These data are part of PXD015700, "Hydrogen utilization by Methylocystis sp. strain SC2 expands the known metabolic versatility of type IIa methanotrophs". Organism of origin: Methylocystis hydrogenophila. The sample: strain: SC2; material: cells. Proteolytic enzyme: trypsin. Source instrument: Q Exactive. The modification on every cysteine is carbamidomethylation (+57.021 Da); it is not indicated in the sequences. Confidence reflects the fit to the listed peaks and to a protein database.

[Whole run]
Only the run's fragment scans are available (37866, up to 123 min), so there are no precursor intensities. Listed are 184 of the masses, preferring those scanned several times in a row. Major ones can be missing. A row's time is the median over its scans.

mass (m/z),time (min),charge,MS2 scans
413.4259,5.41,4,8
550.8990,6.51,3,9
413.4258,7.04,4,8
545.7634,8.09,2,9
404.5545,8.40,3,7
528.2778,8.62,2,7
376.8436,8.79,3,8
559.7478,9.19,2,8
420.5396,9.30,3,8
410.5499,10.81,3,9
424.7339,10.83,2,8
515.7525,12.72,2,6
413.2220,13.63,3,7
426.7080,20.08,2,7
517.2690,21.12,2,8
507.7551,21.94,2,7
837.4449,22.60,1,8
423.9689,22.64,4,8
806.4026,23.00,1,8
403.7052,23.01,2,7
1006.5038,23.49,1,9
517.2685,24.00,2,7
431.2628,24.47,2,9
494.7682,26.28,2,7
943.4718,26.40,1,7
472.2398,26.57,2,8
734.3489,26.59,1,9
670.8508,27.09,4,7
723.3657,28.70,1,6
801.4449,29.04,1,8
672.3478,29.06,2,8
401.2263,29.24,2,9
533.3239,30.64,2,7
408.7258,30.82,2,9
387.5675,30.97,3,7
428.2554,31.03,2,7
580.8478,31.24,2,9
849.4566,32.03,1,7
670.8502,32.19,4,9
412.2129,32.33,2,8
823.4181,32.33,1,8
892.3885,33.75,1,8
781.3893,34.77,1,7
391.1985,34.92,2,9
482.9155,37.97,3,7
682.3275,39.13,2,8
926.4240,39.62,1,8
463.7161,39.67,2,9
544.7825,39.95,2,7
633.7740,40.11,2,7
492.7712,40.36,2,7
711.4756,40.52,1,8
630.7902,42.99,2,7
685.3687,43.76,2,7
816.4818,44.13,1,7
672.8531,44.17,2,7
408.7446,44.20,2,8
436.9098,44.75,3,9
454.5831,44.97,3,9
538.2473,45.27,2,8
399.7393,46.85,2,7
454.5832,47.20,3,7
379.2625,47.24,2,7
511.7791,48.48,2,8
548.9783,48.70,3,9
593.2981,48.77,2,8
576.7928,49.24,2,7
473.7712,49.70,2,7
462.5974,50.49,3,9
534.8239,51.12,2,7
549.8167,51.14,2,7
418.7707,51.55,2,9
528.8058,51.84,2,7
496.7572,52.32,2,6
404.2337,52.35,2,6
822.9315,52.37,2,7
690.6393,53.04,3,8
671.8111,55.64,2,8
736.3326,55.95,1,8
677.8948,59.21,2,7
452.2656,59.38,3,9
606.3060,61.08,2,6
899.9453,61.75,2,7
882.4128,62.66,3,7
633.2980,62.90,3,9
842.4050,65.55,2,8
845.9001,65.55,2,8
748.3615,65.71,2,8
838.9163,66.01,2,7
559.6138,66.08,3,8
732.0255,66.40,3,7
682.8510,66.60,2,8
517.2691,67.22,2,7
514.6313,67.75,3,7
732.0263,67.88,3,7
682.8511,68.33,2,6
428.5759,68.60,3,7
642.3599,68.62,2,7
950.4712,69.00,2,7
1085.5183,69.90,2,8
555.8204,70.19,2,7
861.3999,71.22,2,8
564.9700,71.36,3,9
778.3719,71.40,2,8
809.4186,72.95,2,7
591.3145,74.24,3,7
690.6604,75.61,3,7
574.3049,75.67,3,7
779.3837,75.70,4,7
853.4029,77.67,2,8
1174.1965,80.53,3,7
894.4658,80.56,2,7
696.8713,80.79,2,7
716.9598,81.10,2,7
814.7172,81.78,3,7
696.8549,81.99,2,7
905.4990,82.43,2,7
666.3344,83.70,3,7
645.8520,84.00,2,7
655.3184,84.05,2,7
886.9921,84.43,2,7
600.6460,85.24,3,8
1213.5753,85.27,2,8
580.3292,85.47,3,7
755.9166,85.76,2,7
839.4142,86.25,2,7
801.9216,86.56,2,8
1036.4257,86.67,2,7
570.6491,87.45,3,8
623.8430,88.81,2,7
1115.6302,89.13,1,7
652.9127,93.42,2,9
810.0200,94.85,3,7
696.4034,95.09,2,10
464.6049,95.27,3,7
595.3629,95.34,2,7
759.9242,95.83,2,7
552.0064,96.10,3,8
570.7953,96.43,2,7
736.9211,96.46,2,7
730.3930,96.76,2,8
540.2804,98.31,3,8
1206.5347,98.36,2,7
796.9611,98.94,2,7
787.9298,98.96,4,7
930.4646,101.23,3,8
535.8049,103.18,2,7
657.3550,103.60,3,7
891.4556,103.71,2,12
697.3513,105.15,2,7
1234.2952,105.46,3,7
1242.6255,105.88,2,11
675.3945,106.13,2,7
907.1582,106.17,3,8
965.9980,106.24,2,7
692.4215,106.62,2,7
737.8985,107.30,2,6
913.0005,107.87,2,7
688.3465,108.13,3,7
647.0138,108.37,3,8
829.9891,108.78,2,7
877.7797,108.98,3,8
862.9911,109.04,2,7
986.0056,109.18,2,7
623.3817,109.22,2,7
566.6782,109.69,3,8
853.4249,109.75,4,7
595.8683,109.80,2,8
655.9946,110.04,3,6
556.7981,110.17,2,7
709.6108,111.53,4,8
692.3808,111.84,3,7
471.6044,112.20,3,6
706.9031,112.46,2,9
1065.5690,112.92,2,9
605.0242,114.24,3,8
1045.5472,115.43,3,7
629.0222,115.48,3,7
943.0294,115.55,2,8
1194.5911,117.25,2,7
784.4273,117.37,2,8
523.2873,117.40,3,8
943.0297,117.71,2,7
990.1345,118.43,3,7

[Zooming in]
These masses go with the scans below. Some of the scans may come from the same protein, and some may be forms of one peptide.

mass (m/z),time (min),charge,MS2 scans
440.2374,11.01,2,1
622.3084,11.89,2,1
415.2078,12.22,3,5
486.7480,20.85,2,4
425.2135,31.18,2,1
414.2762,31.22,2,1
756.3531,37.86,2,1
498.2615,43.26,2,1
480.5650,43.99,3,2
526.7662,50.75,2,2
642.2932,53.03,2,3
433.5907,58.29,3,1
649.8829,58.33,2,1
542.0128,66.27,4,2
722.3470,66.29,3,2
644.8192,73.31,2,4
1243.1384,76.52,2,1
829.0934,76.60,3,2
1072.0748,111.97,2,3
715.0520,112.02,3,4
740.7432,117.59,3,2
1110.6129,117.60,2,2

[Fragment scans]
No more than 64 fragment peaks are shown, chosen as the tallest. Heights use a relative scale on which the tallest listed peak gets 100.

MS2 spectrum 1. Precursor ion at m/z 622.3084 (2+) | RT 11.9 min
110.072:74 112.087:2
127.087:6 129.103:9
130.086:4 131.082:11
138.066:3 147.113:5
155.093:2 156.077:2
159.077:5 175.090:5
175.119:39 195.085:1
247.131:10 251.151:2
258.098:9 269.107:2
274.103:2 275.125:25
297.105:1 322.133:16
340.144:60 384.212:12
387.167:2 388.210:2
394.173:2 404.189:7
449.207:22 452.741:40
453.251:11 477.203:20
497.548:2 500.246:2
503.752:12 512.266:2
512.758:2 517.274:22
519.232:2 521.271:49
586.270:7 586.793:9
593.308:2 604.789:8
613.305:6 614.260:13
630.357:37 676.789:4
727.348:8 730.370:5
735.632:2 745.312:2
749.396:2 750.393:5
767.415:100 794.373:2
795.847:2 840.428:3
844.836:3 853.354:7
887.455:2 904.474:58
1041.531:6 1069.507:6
Possible sequences:
1. AMHHHILNDR [almost certain]
Assigned peaks: 767.415 -> y6, 110.072 -> Imm-H, 340.144 -> b3, 904.474 -> y7, 521.271 -> y8^2, 452.741 -> y7^2, 175.119 -> y1, 630.357 -> y5, 275.125 -> HH internal, 449.207 -> a4, 517.274 -> y4, 477.203 -> b4, 322.133 -> b3-H2O, 614.260 -> b5, 384.212 -> y6^2, 247.131 -> HH-CO internal, 586.793 -> y9^2, 727.348 -> b6, 586.270 -> a5, 404.189 -> y3, 1069.507 -> b9, 1041.531 -> y8, 613.305 -> precursor-H2O^2, 750.393 -> y6-NH3, 175.090 -> a2, 840.428 -> b7, 512.266 -> y8-H2O^2, 269.107 -> MH internal, 387.167 -> y3-NH3, 388.210 -> HHI internal, 500.246 -> y4-NH3, 887.455 -> y7-NH3, 251.151 -> HI internal, 512.758 -> y8-NH3^2, 112.087 -> Imm-R-NH3

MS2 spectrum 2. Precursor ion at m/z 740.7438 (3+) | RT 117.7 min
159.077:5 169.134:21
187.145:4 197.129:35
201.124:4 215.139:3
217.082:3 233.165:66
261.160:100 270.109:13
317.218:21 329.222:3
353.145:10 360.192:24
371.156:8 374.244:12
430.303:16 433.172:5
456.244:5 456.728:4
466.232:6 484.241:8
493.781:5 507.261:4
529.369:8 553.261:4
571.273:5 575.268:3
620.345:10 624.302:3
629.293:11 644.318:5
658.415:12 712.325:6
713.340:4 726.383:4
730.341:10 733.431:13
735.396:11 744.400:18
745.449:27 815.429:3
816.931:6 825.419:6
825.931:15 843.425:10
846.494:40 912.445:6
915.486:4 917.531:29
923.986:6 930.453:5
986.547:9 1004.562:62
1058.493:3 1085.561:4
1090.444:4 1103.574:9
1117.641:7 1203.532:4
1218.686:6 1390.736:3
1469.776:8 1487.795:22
Possible sequences:
1. FLIPVYPGDTLSATSEVIGLK [almost certain]
Assigned peaks: 261.160 -> b2, 233.165 -> a2, 1004.562 -> y10, 846.494 -> y8, 197.129 -> PV internal, 917.531 -> y9, 745.449 -> y7, 360.192 -> PVY internal, 1487.795 -> y15, 317.218 -> y3, 169.134 -> PV-CO internal, 744.400 -> y15^2, 430.303 -> y4, 825.931 -> y16^2, 733.431 -> b6, 270.109 -> PGD internal, 658.415 -> y6, 374.244 -> b3, 629.293 -> PVYPGD internal, 735.396 -> y15-H2O^2, 986.547 -> y10-H2O, 1103.574 -> b10, 529.369 -> y5, 371.156 -> PGDT internal, 484.241 -> PGDTL internal, 1469.776 -> y15-H2O, 1117.641 -> y11, 816.931 -> y16-H2O^2, 923.986 -> y18^2, 1218.686 -> y12, 433.172 -> YPGD internal, 159.077 -> SA internal, 571.273 -> PGDTLS internal, 493.781 -> y10-H2O^2, 1085.561 -> b10-H2O, 187.145 -> TL-CO internal, 915.486 -> y18-NH3^2, 201.124 -> LS internal, 215.139 -> TL internal, 217.082 -> DT internal, 1390.736 -> y14

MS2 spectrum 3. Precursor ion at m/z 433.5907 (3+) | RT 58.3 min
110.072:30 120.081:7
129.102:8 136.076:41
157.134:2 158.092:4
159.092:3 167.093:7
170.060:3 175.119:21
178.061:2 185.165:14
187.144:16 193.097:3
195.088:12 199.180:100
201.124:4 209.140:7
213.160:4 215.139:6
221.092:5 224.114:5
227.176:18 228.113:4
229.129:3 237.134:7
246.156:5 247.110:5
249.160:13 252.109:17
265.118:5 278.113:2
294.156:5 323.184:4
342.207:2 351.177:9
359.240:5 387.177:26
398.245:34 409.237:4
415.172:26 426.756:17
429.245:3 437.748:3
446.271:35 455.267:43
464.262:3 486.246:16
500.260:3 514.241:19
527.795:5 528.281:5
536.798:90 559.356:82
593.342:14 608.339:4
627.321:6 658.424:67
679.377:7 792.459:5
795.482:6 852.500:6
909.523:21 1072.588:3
Possible sequences:
1. IIYGGHVISLAR [almost certain]
Assigned peaks: 199.180 -> a2, 536.798 -> y10^2, 559.356 -> y5, 658.424 -> y6, 455.267 -> y9^2, 136.076 -> Imm-Y, 446.271 -> y4, 398.245 -> y7^2, 110.072 -> Imm-H, 415.172 -> YGGH internal, 175.119 -> y1, 909.523 -> y9, 227.176 -> b2, 426.756 -> y8^2, 252.109 -> GGH internal, 593.342 -> y11^2, 185.165 -> VI-CO internal, 195.088 -> GH internal, 351.177 -> GGHV internal, 237.134 -> HV internal, 167.093 -> GH-CO internal, 209.140 -> HV-CO internal, 852.500 -> y8, 795.482 -> y7, 359.240 -> y3, 294.156 -> GHV internal, 246.156 -> y2, 527.795 -> y10-H2O^2, 221.092 -> YG internal, 528.281 -> y10-NH3^2, 213.160 -> VI internal, 158.092 -> y1-NH3, 201.124 -> IS internal, 429.245 -> b4-H2O, 193.097 -> YG-CO internal, 229.129 -> y2-NH3, 1072.588 -> y10, 278.113 -> YGG internal

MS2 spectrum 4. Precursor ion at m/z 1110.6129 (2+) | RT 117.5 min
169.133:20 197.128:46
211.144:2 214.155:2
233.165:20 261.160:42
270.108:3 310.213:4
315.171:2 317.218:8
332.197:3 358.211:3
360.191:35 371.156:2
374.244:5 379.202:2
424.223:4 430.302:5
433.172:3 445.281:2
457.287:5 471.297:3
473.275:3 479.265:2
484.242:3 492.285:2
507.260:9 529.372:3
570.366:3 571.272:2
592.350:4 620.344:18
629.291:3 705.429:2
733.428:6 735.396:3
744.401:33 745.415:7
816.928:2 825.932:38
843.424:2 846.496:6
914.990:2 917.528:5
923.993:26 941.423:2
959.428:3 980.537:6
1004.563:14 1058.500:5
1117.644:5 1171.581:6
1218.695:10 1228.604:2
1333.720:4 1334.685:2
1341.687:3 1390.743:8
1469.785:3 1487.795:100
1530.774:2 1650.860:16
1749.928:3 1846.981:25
Same neutral mass as scan 2, at another charge and at about the same time. Recurring here: scan 2's y10, y11, y12, y14, y15, y15^2, y16^2 and y18^2.
Possible sequences:
1. FLIPVYPGDTLSATSEVIGLK [almost certain]
Assigned peaks: 1487.795 -> y15, 197.128 -> PV internal, 261.160 -> b2, 825.932 -> y16^2, 360.191 -> PVY internal, 744.401 -> y15^2, 923.993 -> y18^2, 1846.981 -> y18, 169.133 -> PV-CO internal, 233.165 -> a2, 1650.860 -> y16, 1004.563 -> y10, 1218.695 -> y12, 1390.743 -> y14, 317.218 -> y3, 846.496 -> y8, 733.428 -> b6, 980.537 -> y19^2, 1117.644 -> y11, 917.528 -> y9, 374.244 -> b3, 430.302 -> y4, 1333.720 -> y13, 310.213 -> IPV internal, 471.297 -> b4, 1469.785 -> y15-H2O, 629.291 -> PVYPGD internal, 570.366 -> b5, 473.275 -> IPVY internal, 484.242 -> PGDTL internal, 1749.928 -> y17, 529.372 -> y5, 735.396 -> y15-H2O^2, 270.108 -> PGD internal, 433.172 -> YPGD internal, 705.429 -> a6, 816.928 -> y16-H2O^2, 371.156 -> PGDT internal, 571.272 -> PGDTLS internal, 914.990 -> y18-H2O^2, 211.144 -> IP internal

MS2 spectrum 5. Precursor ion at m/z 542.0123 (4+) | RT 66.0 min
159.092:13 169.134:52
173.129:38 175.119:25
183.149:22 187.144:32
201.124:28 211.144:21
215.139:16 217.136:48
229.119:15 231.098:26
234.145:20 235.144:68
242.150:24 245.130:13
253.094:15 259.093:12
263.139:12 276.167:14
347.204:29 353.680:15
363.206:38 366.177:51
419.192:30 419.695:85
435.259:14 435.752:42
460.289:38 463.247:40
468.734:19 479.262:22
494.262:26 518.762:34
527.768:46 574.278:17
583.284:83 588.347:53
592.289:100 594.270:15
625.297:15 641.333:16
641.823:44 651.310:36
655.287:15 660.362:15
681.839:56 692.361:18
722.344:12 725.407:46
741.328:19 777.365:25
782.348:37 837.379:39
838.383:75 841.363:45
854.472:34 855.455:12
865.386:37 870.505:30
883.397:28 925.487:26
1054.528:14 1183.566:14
Possible sequences:
1. IDHIDGMTVEEAEHQLATR [almost certain]
Assigned peaks: 592.289 -> y10^2, 583.284 -> y10-H2O^2, 588.347 -> y5, 366.177 -> b3, 527.768 -> y9^2, 725.407 -> y6, 641.823 -> y11^2, 463.247 -> y8^2, 363.206 -> y6^2, 460.289 -> y4, 865.386 -> b8-H2O, 782.348 -> b7, 651.310 -> b6, 518.762 -> y9-H2O^2, 347.204 -> y3, 201.124 -> a2, 883.397 -> b8, 231.098 -> EE-CO internal, 925.487 -> y8, 175.119 -> y1, 242.150 -> QL internal, 479.262 -> b4, 229.119 -> b2, 253.094 -> DH internal, 276.167 -> y2, 1054.528 -> y9, 1183.566 -> y10, 259.093 -> EE internal, 722.344 -> precursor^3

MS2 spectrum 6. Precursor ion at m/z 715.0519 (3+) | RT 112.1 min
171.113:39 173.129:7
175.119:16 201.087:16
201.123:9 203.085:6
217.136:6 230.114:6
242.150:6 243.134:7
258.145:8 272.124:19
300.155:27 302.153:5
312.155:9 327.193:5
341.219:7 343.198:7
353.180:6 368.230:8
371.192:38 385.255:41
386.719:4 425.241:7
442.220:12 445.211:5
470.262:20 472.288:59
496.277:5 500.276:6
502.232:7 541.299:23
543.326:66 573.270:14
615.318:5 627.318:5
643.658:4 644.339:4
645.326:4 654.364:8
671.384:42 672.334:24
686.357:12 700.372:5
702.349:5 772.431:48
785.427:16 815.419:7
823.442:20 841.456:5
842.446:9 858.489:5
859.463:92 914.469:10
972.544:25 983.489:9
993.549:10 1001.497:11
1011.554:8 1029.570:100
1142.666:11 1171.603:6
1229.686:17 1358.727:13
Possible sequences:
1. VAESVAMIEALGLSTQASPIR [almost certain]
Assigned peaks: 1029.570 -> y10, 859.463 -> y8, 543.326 -> y5, 472.288 -> y4, 772.431 -> y7, 671.384 -> y6, 385.255 -> y3, 171.113 -> b2, 371.192 -> EALG internal, 300.155 -> b3, 972.544 -> y9, 201.087 -> AE internal, 175.119 -> y1, 1001.497 -> b10, 201.123 -> LS internal, 983.489 -> b10-H2O, 1011.554 -> y10-H2O, 258.145 -> SVA internal, 654.364 -> y6-NH3, 368.230 -> y3-NH3, 243.134 -> IE internal, 173.129 -> LS-CO internal, 230.114 -> TQ internal, 1171.603 -> b12, 203.085 -> AM internal, 242.150 -> ALG internal, 841.456 -> y8-H2O, 302.153 -> VAM internal, 327.193 -> y6-H2O^2, 445.211 -> AMIE internal, 386.719 -> y7^2

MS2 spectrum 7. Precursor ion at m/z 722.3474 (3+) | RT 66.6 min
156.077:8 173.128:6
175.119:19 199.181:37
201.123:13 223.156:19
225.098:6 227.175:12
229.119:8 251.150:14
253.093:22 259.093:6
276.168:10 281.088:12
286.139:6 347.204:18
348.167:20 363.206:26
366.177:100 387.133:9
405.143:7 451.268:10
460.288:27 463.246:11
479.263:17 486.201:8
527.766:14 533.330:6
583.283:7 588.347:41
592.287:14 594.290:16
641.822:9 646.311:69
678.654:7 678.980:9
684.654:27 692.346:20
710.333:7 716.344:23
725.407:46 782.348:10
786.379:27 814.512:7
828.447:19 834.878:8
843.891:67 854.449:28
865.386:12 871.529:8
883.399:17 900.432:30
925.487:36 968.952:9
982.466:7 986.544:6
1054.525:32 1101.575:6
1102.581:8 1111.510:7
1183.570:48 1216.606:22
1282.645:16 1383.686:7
The same neutral mass as scan 5, at another charge. The peaks in common include that scan's y6^2, y8, y8^2, y9, y9^2, y10, y10^2 and y11^2.
Possible sequences:
1. IDHIDGMTVEEAEHQLATR [almost certain]
Assigned peaks: 366.177 -> b3, 646.311 -> y17^3, 843.891 -> y15^2, 1183.570 -> y10, 725.407 -> y6, 588.347 -> y5, 925.487 -> y8, 1054.525 -> y9, 900.432 -> y16^2, 854.449 -> y7, 460.288 -> y4, 684.654 -> y18^3, 786.379 -> y14^2, 363.206 -> y6^2, 716.344 -> precursor-H2O^3, 253.093 -> DH internal, 692.346 -> y12^2, 348.167 -> b3-H2O, 175.119 -> y1, 223.156 -> HI-CO internal, 347.204 -> y3, 479.263 -> b4, 883.399 -> b8, 1282.645 -> y11, 594.290 -> b5, 251.150 -> HI internal, 592.287 -> y10^2, 527.766 -> y9^2, 201.123 -> a2, 865.386 -> b8-H2O, 463.246 -> y8^2, 782.348 -> b7, 451.268 -> a4, 276.168 -> y2, 641.822 -> y11^2, 229.119 -> b2, 583.283 -> y10-H2O^2, 1111.510 -> b10, 1383.686 -> y12, 982.466 -> b9, 405.143 -> DGMT internal, 225.098 -> DH-CO internal, 259.093 -> EE internal, 286.139 -> IDG internal

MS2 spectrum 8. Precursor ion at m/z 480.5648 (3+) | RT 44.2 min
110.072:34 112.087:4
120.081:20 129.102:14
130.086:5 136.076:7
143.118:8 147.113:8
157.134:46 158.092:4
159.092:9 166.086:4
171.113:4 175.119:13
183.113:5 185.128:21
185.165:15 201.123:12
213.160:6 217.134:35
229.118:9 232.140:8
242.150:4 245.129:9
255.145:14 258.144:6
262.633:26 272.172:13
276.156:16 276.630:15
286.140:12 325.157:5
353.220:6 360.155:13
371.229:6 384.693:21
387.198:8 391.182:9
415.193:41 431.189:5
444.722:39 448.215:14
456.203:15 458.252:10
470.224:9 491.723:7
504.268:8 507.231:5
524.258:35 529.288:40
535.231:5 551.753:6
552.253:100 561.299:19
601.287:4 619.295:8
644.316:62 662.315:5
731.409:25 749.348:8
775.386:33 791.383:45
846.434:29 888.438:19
Possible sequences:
1. REEHPFDAWPR [almost certain]
Assigned peaks: 552.253 -> b4, 644.316 -> y5, 791.383 -> y6, 415.193 -> b3, 529.288 -> y4, 444.722 -> y7^2, 524.258 -> a4, 217.134 -> PF-CO internal, 110.072 -> Imm-H, 120.081 -> Imm-F, 888.438 -> y7, 276.630 -> b4^2, 456.203 -> b7^2, 255.145 -> y2-NH3, 272.172 -> y2, 360.155 -> PFD internal, 175.119 -> y1, 458.252 -> y3, 245.129 -> PF internal, 159.092 -> Imm-W, 387.198 -> a3, 491.723 -> b8^2, 325.157 -> b5^2, 431.189 -> PFDA internal, 535.231 -> b4-NH3, 158.092 -> y1-NH3, 112.087 -> Imm-R-NH3

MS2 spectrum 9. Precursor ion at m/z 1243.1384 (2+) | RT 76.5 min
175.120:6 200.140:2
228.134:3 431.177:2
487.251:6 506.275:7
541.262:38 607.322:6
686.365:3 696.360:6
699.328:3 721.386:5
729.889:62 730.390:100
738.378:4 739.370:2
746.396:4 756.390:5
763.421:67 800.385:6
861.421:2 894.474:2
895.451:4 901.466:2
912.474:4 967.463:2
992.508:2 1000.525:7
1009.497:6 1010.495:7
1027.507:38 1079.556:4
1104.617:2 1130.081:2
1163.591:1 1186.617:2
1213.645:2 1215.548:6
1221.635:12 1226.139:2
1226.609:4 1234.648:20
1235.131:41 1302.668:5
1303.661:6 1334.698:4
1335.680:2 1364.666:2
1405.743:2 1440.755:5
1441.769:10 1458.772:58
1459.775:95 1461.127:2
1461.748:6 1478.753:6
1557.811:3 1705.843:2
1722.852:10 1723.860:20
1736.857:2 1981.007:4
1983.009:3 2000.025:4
Possible sequences:
1. NITGTPTAGVDPQELIDTRPYAR [about even]
2. NITGTPTAGVDPQELLDTRPYAR [less likely]
The sequence fits with Ile and with Leu.
Assigned peaks for the leading candidate: 730.390 -> y12^2 13C, 1459.775 -> y12 13C, 763.421 -> y6, 729.889 -> y12^2, 1458.772 -> y12, 541.262 -> PTAGVD internal, 1027.507 -> b11, 1722.852 -> b17, 506.275 -> y4, 1010.495 -> b11-H2O 13C, 1009.497 -> b11-H2O, 487.251 -> b5, 175.120 -> y1, 696.360 -> PQELID internal, 756.390 -> b8, 1440.755 -> y12-H2O, 1981.007 -> y18-H2O, 738.378 -> b8-H2O, 895.451 -> b10-NH3, 912.474 -> b10, 746.396 -> y6-NH3, 228.134 -> b2, 1705.843 -> b17-NH3, 200.140 -> a2, 894.474 -> b10-H2O, 1104.617 -> y9, 861.421 -> y7-NH3

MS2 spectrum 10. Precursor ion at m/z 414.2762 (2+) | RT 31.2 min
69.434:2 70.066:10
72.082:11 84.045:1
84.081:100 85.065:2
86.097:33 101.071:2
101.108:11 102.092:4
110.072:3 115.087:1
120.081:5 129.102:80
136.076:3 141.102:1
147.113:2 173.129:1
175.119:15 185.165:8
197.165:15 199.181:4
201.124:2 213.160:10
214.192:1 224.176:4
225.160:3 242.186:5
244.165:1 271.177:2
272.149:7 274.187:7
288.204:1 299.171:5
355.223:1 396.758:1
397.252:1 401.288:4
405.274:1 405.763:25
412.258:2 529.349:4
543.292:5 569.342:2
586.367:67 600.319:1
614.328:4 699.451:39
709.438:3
Possible sequences:
1. KIGQIIR [more likely than not]
2. KLGQLIR [less likely]
The sequence fits with Ile and with Leu.
Assigned peaks for the leading candidate: 84.081 -> Imm-K-NH3, 586.367 -> y5, 699.451 -> y6, 86.097 -> Imm-L/I, 405.763 -> precursor-NH3^2, 175.119 -> y1, 101.108 -> a1, 299.171 -> IGQ internal, 242.186 -> b2, 224.176 -> b2-H2O, 529.349 -> y4, 401.288 -> y3, 225.160 -> b2-NH3, 569.342 -> y5-NH3, 101.071 -> Imm-Q, 412.258 -> IGQI internal, 271.177 -> y2-NH3, 84.045 -> Imm-Q-NH3, 288.204 -> y2, 214.192 -> a2, 405.274 -> precursor-H2O^2

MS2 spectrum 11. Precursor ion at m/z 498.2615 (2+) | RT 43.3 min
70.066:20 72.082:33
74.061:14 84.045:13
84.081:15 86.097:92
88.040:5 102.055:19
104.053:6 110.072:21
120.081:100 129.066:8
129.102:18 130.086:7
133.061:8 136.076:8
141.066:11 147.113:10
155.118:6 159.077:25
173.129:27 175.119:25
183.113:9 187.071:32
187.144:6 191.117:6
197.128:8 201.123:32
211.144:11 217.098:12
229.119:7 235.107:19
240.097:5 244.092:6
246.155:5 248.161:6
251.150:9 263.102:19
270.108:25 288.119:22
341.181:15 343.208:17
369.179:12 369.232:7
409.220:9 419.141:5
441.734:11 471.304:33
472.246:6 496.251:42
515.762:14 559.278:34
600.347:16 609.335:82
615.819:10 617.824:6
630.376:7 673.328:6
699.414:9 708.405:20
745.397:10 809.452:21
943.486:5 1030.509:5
Possible sequences:
1. GETVLSYAR [almost certain]
Assigned peaks: 86.097 -> Imm-L/I, 609.335 -> y5, 496.251 -> y4, 72.082 -> Imm-V, 187.071 -> b2, 270.108 -> b3-H2O, 175.119 -> y1, 159.077 -> a2, 288.119 -> b3, 809.452 -> y7, 708.405 -> y6, 102.055 -> Imm-E, 74.061 -> Imm-T, 84.045 -> Imm-E-H2O, 369.179 -> b4-H2O, 409.220 -> y3, 136.076 -> Imm-Y, 246.155 -> y2

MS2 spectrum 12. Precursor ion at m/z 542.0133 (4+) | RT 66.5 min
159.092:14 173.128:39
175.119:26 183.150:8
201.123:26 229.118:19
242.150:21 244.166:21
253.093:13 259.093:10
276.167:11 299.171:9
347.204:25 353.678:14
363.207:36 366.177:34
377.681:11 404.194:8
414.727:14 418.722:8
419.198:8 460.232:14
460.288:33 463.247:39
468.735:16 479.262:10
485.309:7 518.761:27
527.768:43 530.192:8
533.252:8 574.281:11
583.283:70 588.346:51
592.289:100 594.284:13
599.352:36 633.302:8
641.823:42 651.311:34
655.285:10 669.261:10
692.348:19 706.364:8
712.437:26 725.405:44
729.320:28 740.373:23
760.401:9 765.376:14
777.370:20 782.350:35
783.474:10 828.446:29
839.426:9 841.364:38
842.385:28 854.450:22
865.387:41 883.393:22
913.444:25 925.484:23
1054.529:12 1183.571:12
Same neutral mass as scan 7, in a different charge state and at about the same time. Shared peaks include that scan's y8, y8^2, y9, y9^2, y10, y10^2, y11^2 and y12^2.
Possible sequences:
1. IDHIDGMTVEEAEHQLATR [almost certain]
Assigned peaks: 592.289 -> y10^2, 583.283 -> y10-H2O^2, 588.346 -> y5, 725.405 -> y6, 527.768 -> y9^2, 641.823 -> y11^2, 865.387 -> b8-H2O, 463.247 -> y8^2, 363.207 -> y6^2, 782.350 -> b7, 651.311 -> b6, 366.177 -> b3, 460.288 -> y4, 518.761 -> y9-H2O^2, 175.119 -> y1, 201.123 -> a2, 347.204 -> y3, 925.484 -> y8, 883.393 -> b8, 854.450 -> y7, 242.150 -> QL internal, 777.370 -> y14-H2O^2, 692.348 -> y12^2, 229.118 -> b2, 253.093 -> DH internal, 594.284 -> b5, 1183.571 -> y10, 1054.529 -> y9, 276.167 -> y2, 479.262 -> b4, 259.093 -> EE internal, 633.302 -> b6-H2O, 418.722 -> y7-H2O^2

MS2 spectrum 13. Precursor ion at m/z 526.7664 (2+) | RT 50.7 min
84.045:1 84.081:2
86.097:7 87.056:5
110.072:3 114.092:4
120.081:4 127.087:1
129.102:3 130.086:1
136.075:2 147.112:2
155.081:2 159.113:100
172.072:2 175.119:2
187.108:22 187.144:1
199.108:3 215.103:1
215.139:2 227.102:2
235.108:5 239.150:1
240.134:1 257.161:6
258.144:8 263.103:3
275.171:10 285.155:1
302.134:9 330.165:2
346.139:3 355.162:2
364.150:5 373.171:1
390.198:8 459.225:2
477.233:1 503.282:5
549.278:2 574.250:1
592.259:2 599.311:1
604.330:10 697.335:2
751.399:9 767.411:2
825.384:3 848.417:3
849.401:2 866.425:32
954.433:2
Possible sequences:
1. SVDFTLDQK [almost certain]
Assigned peaks: 159.113 -> a2, 866.425 -> y7, 187.108 -> b2, 275.171 -> y2, 604.330 -> y5, 751.399 -> y6, 302.134 -> b3, 258.144 -> y2-NH3, 390.198 -> y3, 86.097 -> Imm-L/I, 257.161 -> y2-H2O, 503.282 -> y4, 235.108 -> DF-CO internal, 364.150 -> DFT internal, 120.081 -> Imm-F, 129.102 -> y1-H2O, 346.139 -> DFT-H2O internal, 848.417 -> y7-H2O, 263.103 -> DF internal, 849.401 -> y7-NH3, 330.165 -> TLD internal, 147.112 -> y1, 84.081 -> Imm-K-NH3, 215.139 -> TL internal, 130.086 -> y1-NH3, 373.171 -> y3-NH3, 477.233 -> DFTL internal, 187.144 -> TL-CO internal, 215.103 -> VD internal, 84.045 -> Imm-Q-NH3

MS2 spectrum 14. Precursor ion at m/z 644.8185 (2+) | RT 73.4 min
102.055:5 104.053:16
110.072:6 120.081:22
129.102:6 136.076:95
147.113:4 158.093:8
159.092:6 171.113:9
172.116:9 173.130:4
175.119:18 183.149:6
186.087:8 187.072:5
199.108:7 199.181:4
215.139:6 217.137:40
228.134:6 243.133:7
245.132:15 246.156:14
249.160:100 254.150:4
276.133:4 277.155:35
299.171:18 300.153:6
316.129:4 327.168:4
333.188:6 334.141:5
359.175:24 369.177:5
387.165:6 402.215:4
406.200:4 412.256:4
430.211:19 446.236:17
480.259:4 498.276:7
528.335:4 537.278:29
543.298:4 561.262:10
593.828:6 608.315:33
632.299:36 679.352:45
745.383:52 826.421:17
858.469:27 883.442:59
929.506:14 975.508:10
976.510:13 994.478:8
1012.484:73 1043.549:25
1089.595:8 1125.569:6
Possible sequences:
1. YLEGFAAGFSAR [almost certain]
Assigned peaks: 249.160 -> a2, 136.076 -> Imm-Y, 1012.484 -> y10, 883.442 -> y9, 679.352 -> y7, 277.155 -> b2, 608.315 -> y6, 537.278 -> y5, 120.081 -> Imm-F, 175.119 -> y1, 826.421 -> y8, 246.156 -> y2, 158.093 -> y1-NH3, 994.478 -> y10-H2O, 243.133 -> LE internal, 1125.569 -> y11, 333.188 -> y3, 300.153 -> LEG internal, 215.139 -> LE-CO internal, 334.141 -> EGF internal, 102.055 -> Imm-E, 187.072 -> EG internal, 406.200 -> b3, 276.133 -> GFA internal, 480.259 -> y4, 316.129 -> EGF-H2O internal

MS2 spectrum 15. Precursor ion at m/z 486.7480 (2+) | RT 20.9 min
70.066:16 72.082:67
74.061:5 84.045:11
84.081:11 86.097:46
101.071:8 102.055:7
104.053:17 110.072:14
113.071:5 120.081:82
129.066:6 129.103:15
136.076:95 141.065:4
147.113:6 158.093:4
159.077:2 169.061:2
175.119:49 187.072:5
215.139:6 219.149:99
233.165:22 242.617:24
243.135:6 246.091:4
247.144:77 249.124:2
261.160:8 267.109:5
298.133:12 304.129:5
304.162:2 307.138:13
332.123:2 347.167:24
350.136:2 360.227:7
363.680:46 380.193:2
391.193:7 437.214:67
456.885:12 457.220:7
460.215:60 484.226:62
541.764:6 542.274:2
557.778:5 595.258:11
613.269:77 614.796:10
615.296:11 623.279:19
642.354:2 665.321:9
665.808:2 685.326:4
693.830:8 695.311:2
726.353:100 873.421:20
Possible sequences:
1. VFIEHGDR [almost certain]
Assigned peaks: 726.353 -> y6, 219.149 -> a2, 120.081 -> Imm-F, 247.144 -> b2, 613.269 -> y5, 72.082 -> Imm-V, 437.214 -> y7^2, 484.226 -> y4, 175.119 -> y1, 86.097 -> Imm-L/I, 363.680 -> y6^2, 347.167 -> y3, 242.617 -> y4^2, 233.165 -> FI-CO internal, 873.421 -> y7, 110.072 -> Imm-H, 307.138 -> y5^2, 298.133 -> y5-H2O^2, 595.258 -> y5-H2O, 84.045 -> Imm-E-H2O, 261.160 -> FI internal, 102.055 -> Imm-E, 360.227 -> b3, 215.139 -> IE-CO internal, 243.135 -> IE internal, 267.109 -> EH internal, 158.093 -> y1-NH3, 380.193 -> IEH internal

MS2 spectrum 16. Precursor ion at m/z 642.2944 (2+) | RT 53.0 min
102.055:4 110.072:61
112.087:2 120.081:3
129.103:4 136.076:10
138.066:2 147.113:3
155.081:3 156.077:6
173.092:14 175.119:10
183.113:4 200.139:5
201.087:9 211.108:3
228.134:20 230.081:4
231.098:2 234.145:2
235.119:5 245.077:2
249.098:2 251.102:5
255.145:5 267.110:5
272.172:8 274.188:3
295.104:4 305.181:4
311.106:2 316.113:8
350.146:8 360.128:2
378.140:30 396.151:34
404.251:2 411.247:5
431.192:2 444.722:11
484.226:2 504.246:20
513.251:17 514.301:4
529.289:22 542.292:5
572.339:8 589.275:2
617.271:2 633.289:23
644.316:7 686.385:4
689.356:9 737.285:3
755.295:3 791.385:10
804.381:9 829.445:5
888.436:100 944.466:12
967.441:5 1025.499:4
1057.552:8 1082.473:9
Compared with scan 8, the neutral mass is about 156.10 Da lighter. Shared peaks include scan 8's y1, y2, y4, y5, y6, y7 and y7^2. Shifted by that mass: that scan's b4 to 396.151 (b3 here).
Possible sequences:
1. EEHPFDAWPR [almost certain]
Assigned peaks: 888.436 -> y7, 110.072 -> Imm-H, 396.151 -> b3, 378.140 -> b3-H2O, 633.289 -> precursor-H2O^2, 529.289 -> y4, 504.246 -> y8-H2O^2, 513.251 -> y8^2, 444.722 -> y7^2, 175.119 -> y1, 791.385 -> y6, 272.172 -> y2, 644.316 -> y5, 255.145 -> y2-NH3, 267.110 -> EH internal, 235.119 -> HP internal, 102.055 -> a1, 1025.499 -> y8, 120.081 -> Imm-F, 755.295 -> b6, 737.285 -> b6-H2O, 617.271 -> PFDAW internal, 249.098 -> EH-H2O internal, 431.192 -> PFDA internal, 231.098 -> a2, 112.087 -> Imm-R-NH3

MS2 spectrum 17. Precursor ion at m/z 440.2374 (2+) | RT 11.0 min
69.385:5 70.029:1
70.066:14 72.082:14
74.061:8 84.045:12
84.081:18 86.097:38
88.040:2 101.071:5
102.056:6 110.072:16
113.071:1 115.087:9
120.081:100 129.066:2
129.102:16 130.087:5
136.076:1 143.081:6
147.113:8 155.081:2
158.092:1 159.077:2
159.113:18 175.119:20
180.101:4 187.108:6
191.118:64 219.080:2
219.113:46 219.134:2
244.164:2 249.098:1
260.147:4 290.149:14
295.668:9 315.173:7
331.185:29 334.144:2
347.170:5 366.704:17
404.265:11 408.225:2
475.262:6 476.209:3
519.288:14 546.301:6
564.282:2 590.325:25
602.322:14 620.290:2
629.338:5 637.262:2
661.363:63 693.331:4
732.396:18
Possible sequences:
1. FAAADTKR [almost certain]
Assigned peaks: 120.081 -> Imm-F, 191.118 -> a2, 661.363 -> y6, 219.113 -> b2, 331.185 -> y6^2, 590.325 -> y5, 175.119 -> y1, 732.396 -> y7, 84.081 -> Imm-K-NH3, 366.704 -> y7^2, 519.288 -> y4, 290.149 -> b3, 404.265 -> y3, 115.087 -> AA-CO internal, 295.668 -> y5^2, 74.061 -> Imm-T, 143.081 -> AA internal, 260.147 -> y4^2, 476.209 -> b5, 88.040 -> Imm-D, 158.092 -> y1-NH3

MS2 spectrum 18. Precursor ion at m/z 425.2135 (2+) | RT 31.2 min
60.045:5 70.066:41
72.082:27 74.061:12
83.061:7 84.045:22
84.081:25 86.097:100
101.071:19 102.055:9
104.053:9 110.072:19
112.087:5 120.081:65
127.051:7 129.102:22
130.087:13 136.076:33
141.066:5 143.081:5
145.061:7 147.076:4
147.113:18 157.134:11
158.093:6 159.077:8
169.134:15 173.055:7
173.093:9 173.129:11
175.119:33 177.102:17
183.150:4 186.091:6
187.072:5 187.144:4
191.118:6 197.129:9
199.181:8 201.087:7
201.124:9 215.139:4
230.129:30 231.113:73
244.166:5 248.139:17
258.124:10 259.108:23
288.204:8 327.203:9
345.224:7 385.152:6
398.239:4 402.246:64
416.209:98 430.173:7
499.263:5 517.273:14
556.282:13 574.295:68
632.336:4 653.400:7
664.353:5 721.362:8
Possible sequences:
1. QFGDGGLR [almost certain]
Assigned peaks: 86.097 -> Imm-L/I, 416.209 -> precursor-H2O^2, 574.295 -> y6, 120.081 -> Imm-F, 402.246 -> y4, 175.119 -> y1, 259.108 -> b2-NH3, 84.045 -> Imm-Q-NH3, 101.071 -> a1, 248.139 -> a2, 517.273 -> y5, 556.282 -> y6-H2O, 258.124 -> b2-H2O, 721.362 -> y7, 288.204 -> y2, 345.224 -> y3, 430.173 -> b4-H2O, 173.055 -> GD internal, 145.061 -> GD-CO internal, 158.093 -> y1-NH3, 112.087 -> Imm-R-NH3, 499.263 -> y5-H2O

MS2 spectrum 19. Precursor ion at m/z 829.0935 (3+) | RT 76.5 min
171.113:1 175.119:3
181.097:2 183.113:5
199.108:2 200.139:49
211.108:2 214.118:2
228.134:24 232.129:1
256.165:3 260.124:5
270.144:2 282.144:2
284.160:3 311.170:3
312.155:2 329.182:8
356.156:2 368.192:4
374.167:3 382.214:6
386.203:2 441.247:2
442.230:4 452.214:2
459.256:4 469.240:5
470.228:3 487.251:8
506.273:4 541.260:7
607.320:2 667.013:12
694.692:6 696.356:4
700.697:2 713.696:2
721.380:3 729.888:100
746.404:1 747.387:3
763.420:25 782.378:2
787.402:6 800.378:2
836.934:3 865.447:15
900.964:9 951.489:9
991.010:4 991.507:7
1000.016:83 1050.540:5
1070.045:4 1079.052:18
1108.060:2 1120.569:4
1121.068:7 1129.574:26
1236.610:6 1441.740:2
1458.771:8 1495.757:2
Possible sequences:
1. NITGTPTAGVDPQELIDTRPYAR [about even]
2. NITGTPTAGVDPQELLDTRPYAR [less likely]
The sequence fits with Ile and with Leu.
Assigned peaks for the leading candidate: 729.888 -> y12^2, 1000.016 -> y18^2, 200.139 -> a2, 1129.574 -> y21^2, 763.420 -> y6, 228.134 -> b2, 1079.052 -> y20^2, 865.447 -> y15^2, 951.489 -> y17^2, 900.964 -> y16^2, 487.251 -> b5, 1458.771 -> y12, 329.182 -> b3, 541.260 -> PTAGVD internal, 991.507 -> y18-NH3^2, 1121.068 -> y21-NH3^2, 787.402 -> y13^2, 382.214 -> y6^2, 1050.540 -> y19^2, 260.124 -> TGT internal, 469.240 -> b5-H2O, 696.356 -> PQELID internal, 1120.569 -> b21^2, 459.256 -> a5, 368.192 -> b4-H2O, 991.010 -> y18-H2O^2, 1070.045 -> y20-H2O^2, 506.273 -> y4, 470.228 -> b5-NH3, 836.934 -> y14^2, 175.119 -> y1, 311.170 -> b3-H2O, 721.380 -> y12-NH3^2, 386.203 -> b4, 199.108 -> TP internal, 181.097 -> TP-H2O internal, 270.144 -> PTA internal, 1441.740 -> y12-NH3, 312.155 -> b3-NH3, 211.108 -> b2-NH3, 171.113 -> TP-CO internal

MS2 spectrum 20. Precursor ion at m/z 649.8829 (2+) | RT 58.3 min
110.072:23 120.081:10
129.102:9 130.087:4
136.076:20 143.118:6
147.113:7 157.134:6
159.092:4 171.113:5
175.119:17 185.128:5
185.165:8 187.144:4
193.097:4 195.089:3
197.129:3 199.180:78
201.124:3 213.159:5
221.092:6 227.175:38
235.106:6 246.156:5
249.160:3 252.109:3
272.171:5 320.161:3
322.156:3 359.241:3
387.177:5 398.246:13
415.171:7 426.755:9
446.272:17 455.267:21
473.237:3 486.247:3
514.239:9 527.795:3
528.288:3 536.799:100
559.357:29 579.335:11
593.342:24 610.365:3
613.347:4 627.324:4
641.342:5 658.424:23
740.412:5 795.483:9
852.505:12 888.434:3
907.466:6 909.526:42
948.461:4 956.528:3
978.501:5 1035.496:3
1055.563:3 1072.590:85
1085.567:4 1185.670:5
Same neutral mass as scan 3, at another charge and at about the same time. The peaks in common include that scan's y7^2, y8, y8^2, y9, y9^2, y10, y10^2 and y11^2.
Possible sequences:
1. IIYGGHVISLAR [almost certain]
Assigned peaks: 536.799 -> y10^2, 1072.590 -> y10, 199.180 -> a2, 909.526 -> y9, 227.175 -> b2, 559.357 -> y5, 593.342 -> y11^2, 110.072 -> Imm-H, 658.424 -> y6, 455.267 -> y9^2, 136.076 -> Imm-Y, 175.119 -> y1, 446.272 -> y4, 398.246 -> y7^2, 852.505 -> y8, 795.483 -> y7, 426.755 -> y8^2, 185.165 -> VI-CO internal, 415.171 -> YGGH internal, 157.134 -> LA-CO internal, 221.092 -> YG internal, 641.342 -> b6, 185.128 -> LA internal, 213.159 -> VI internal, 1185.670 -> y11, 740.412 -> b7, 246.156 -> y2, 193.097 -> YG-CO internal, 613.347 -> a6, 195.089 -> GH internal, 201.124 -> IS internal, 527.795 -> y10-H2O^2, 528.288 -> y10-NH3^2, 252.109 -> GGH internal, 359.241 -> y3, 1055.563 -> y10-NH3

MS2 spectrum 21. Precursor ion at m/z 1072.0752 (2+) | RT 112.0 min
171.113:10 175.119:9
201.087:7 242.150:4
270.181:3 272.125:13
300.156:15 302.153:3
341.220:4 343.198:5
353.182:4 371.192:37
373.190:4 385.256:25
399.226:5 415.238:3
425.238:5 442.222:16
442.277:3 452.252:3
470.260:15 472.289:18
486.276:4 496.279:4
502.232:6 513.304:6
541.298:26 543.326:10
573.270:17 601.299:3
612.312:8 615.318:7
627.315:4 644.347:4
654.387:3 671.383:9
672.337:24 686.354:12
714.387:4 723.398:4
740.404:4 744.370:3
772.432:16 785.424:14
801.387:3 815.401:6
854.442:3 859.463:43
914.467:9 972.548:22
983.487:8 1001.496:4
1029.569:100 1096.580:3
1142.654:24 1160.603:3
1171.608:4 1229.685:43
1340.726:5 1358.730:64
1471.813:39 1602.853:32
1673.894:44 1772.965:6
Same neutral mass as scan 6, at another charge and at about the same time. Shared peaks include that scan's y3, y4, y5, y6, y7, y8, y9 and y10.
Possible sequences:
1. VAESVAMIEALGLSTQASPIR [highly likely]
Assigned peaks: 1029.569 -> y10, 859.463 -> y8, 371.192 -> EALG internal, 385.256 -> y3, 1142.654 -> y11, 972.548 -> y9, 472.289 -> y4, 772.432 -> y7, 300.156 -> b3, 785.424 -> y15-NH3^2, 171.113 -> b2, 543.326 -> y5, 175.119 -> y1, 671.383 -> y6, 983.487 -> b10-H2O, 242.150 -> ALG internal, 1001.496 -> b10, 1171.608 -> b12, 1096.580 -> b11-H2O, 302.153 -> VAM internal, 415.238 -> VAMI internal

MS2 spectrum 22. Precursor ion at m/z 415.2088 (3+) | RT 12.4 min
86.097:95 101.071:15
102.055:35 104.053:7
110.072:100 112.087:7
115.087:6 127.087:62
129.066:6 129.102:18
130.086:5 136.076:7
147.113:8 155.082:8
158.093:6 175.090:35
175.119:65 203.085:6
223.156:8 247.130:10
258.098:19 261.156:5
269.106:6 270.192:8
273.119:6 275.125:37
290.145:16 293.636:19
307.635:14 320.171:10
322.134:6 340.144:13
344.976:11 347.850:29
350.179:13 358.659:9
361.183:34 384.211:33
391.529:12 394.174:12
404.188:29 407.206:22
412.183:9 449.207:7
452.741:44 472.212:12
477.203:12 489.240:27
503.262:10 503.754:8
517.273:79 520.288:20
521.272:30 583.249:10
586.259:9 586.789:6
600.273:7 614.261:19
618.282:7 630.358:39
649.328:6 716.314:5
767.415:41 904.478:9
The same neutral mass as scan 1, in a different charge state. Recurring here: scan 1's y4, y5, y6, y6^2, y7, y7^2, y8^2 and y9^2.
Possible sequences:
1. AMHHHILNDR [almost certain]
Assigned peaks: 110.072 -> Imm-H, 86.097 -> Imm-L/I, 517.273 -> y4, 175.119 -> y1, 452.741 -> y7^2, 767.415 -> y6, 630.358 -> y5, 275.125 -> HH internal, 175.090 -> a2, 384.211 -> y6^2, 521.272 -> y8^2, 404.188 -> y3, 347.850 -> y8^3, 614.261 -> b5, 290.145 -> y2, 307.635 -> b5^2, 340.144 -> b3, 477.203 -> b4, 391.529 -> y9^3, 247.130 -> HH-CO internal, 904.478 -> y7, 412.183 -> HHH internal, 104.053 -> Imm-M, 112.087 -> Imm-R-NH3, 449.207 -> a4, 269.106 -> MH internal, 158.093 -> y1-NH3, 586.789 -> y9^2, 322.134 -> b3-H2O, 203.085 -> b2, 273.119 -> y2-NH3

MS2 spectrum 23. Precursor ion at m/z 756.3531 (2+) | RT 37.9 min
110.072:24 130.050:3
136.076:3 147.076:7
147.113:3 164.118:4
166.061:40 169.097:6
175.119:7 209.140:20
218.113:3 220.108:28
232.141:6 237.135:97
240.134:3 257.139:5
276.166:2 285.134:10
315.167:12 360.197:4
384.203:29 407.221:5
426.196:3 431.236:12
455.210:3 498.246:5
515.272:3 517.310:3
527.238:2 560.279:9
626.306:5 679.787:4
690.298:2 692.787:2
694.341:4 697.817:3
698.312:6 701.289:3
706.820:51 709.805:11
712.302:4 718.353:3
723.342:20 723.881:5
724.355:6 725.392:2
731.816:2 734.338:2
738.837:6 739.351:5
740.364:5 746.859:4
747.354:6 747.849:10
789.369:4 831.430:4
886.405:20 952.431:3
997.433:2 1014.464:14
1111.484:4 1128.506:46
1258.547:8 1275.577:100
Possible sequences:
1. VHFNQYYEAQGR [almost certain]
Assigned peaks: 1275.577 -> y10, 237.135 -> b2, 706.820 -> y11^2, 1128.506 -> y9, 384.203 -> b3, 110.072 -> Imm-H, 723.342 -> y6, 209.140 -> a2, 886.405 -> y7, 1014.464 -> y8, 431.236 -> y4, 285.134 -> HF internal, 747.849 -> precursor-NH3^2, 560.279 -> y5, 1258.547 -> y10-NH3, 175.119 -> y1, 698.312 -> y11-NH3^2, 747.354 -> precursor-H2O^2, 232.141 -> y2, 626.306 -> b5, 498.246 -> b4, 257.139 -> HF-CO internal, 1111.484 -> y9-NH3, 360.197 -> y3, 789.369 -> b6, 697.817 -> y11-H2O^2, 952.431 -> b7, 136.076 -> Imm-Y, 997.433 -> y8-NH3, 527.238 -> HFNQ internal

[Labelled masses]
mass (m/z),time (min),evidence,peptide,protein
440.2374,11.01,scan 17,FAAADTKR,NirA family protein (A0ABX6EKJ8)
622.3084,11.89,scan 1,AMHHHILNDR,NirA family protein (A0ABX6EKJ8)
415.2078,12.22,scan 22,AMHHHILNDR,NirA family protein (A0ABX6EKJ8)
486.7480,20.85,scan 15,VFIEHGDR,NirA family protein (A0ABX6EKJ8)
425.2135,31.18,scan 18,QFGDGGLR,NirA family protein (A0ABX6EKJ8)
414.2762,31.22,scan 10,KIGQIIR (I or L uncertain),MaoC family dehydratase (A0A3G8M3Z4)
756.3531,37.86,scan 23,VHFNQYYEAQGR,MaoC family dehydratase (A0A3G8M3Z4)
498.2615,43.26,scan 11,GETVLSYAR,MaoC family dehydratase (A0A3G8M3Z4)
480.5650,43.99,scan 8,REEHPFDAWPR,NirA family protein (A0ABX6EKJ8)
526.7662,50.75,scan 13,SVDFTLDQK,NirA family protein (A0ABX6EKJ8)
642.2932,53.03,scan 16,EEHPFDAWPR,NirA family protein (A0ABX6EKJ8)
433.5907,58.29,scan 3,IIYGGHVISLAR,MaoC family dehydratase (A0A3G8M3Z4)
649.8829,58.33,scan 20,IIYGGHVISLAR,MaoC family dehydratase (A0A3G8M3Z4)
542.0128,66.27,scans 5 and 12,IDHIDGMTVEEAEHQLATR,MaoC family dehydratase (A0A3G8M3Z4)
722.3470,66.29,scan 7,IDHIDGMTVEEAEHQLATR,MaoC family dehydratase (A0A3G8M3Z4)
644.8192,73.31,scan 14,YLEGFAAGFSAR,NirA family protein (A0ABX6EKJ8)
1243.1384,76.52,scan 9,NITGTPTAGVDPQELIDTRPYAR (I or L uncertain),NirA family protein (A0ABX6EKJ8)
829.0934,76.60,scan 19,NITGTPTAGVDPQELIDTRPYAR (I or L uncertain),NirA family protein (A0ABX6EKJ8)
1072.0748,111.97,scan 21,VAESVAMIEALGLSTQASPIR,NirA family protein (A0ABX6EKJ8)
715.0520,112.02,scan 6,VAESVAMIEALGLSTQASPIR,NirA family protein (A0ABX6EKJ8)
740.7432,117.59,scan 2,FLIPVYPGDTLSATSEVIGLK,MaoC family dehydratase (A0A3G8M3Z4)
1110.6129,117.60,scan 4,FLIPVYPGDTLSATSEVIGLK,MaoC family dehydratase (A0A3G8M3Z4)

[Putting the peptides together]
- Scans 1, 6, 8, 9, 13, 14, 15, 16, 17, 18, 19, 21 and 22: 10 peptides of NirA family protein (F7D13_10495, A0ABX6EKJ8, Methylocystis rosea). These scans cover residues 2-10, 12-23, 64-74, 181-213, 296-303, 391-398, 415-435 and 449-456 of its 584 residues.
- Scans 2, 3, 4, 5, 7, 10, 11, 12, 20 and 23: 6 peptides of MaoC family dehydratase (EHO51_06320, A0A3G8M3Z4, Methylocystis rosea). These scans cover residues 16-22, 96-116, 137-145, 207-225, 233-244 and 249-260 of its 352 residues.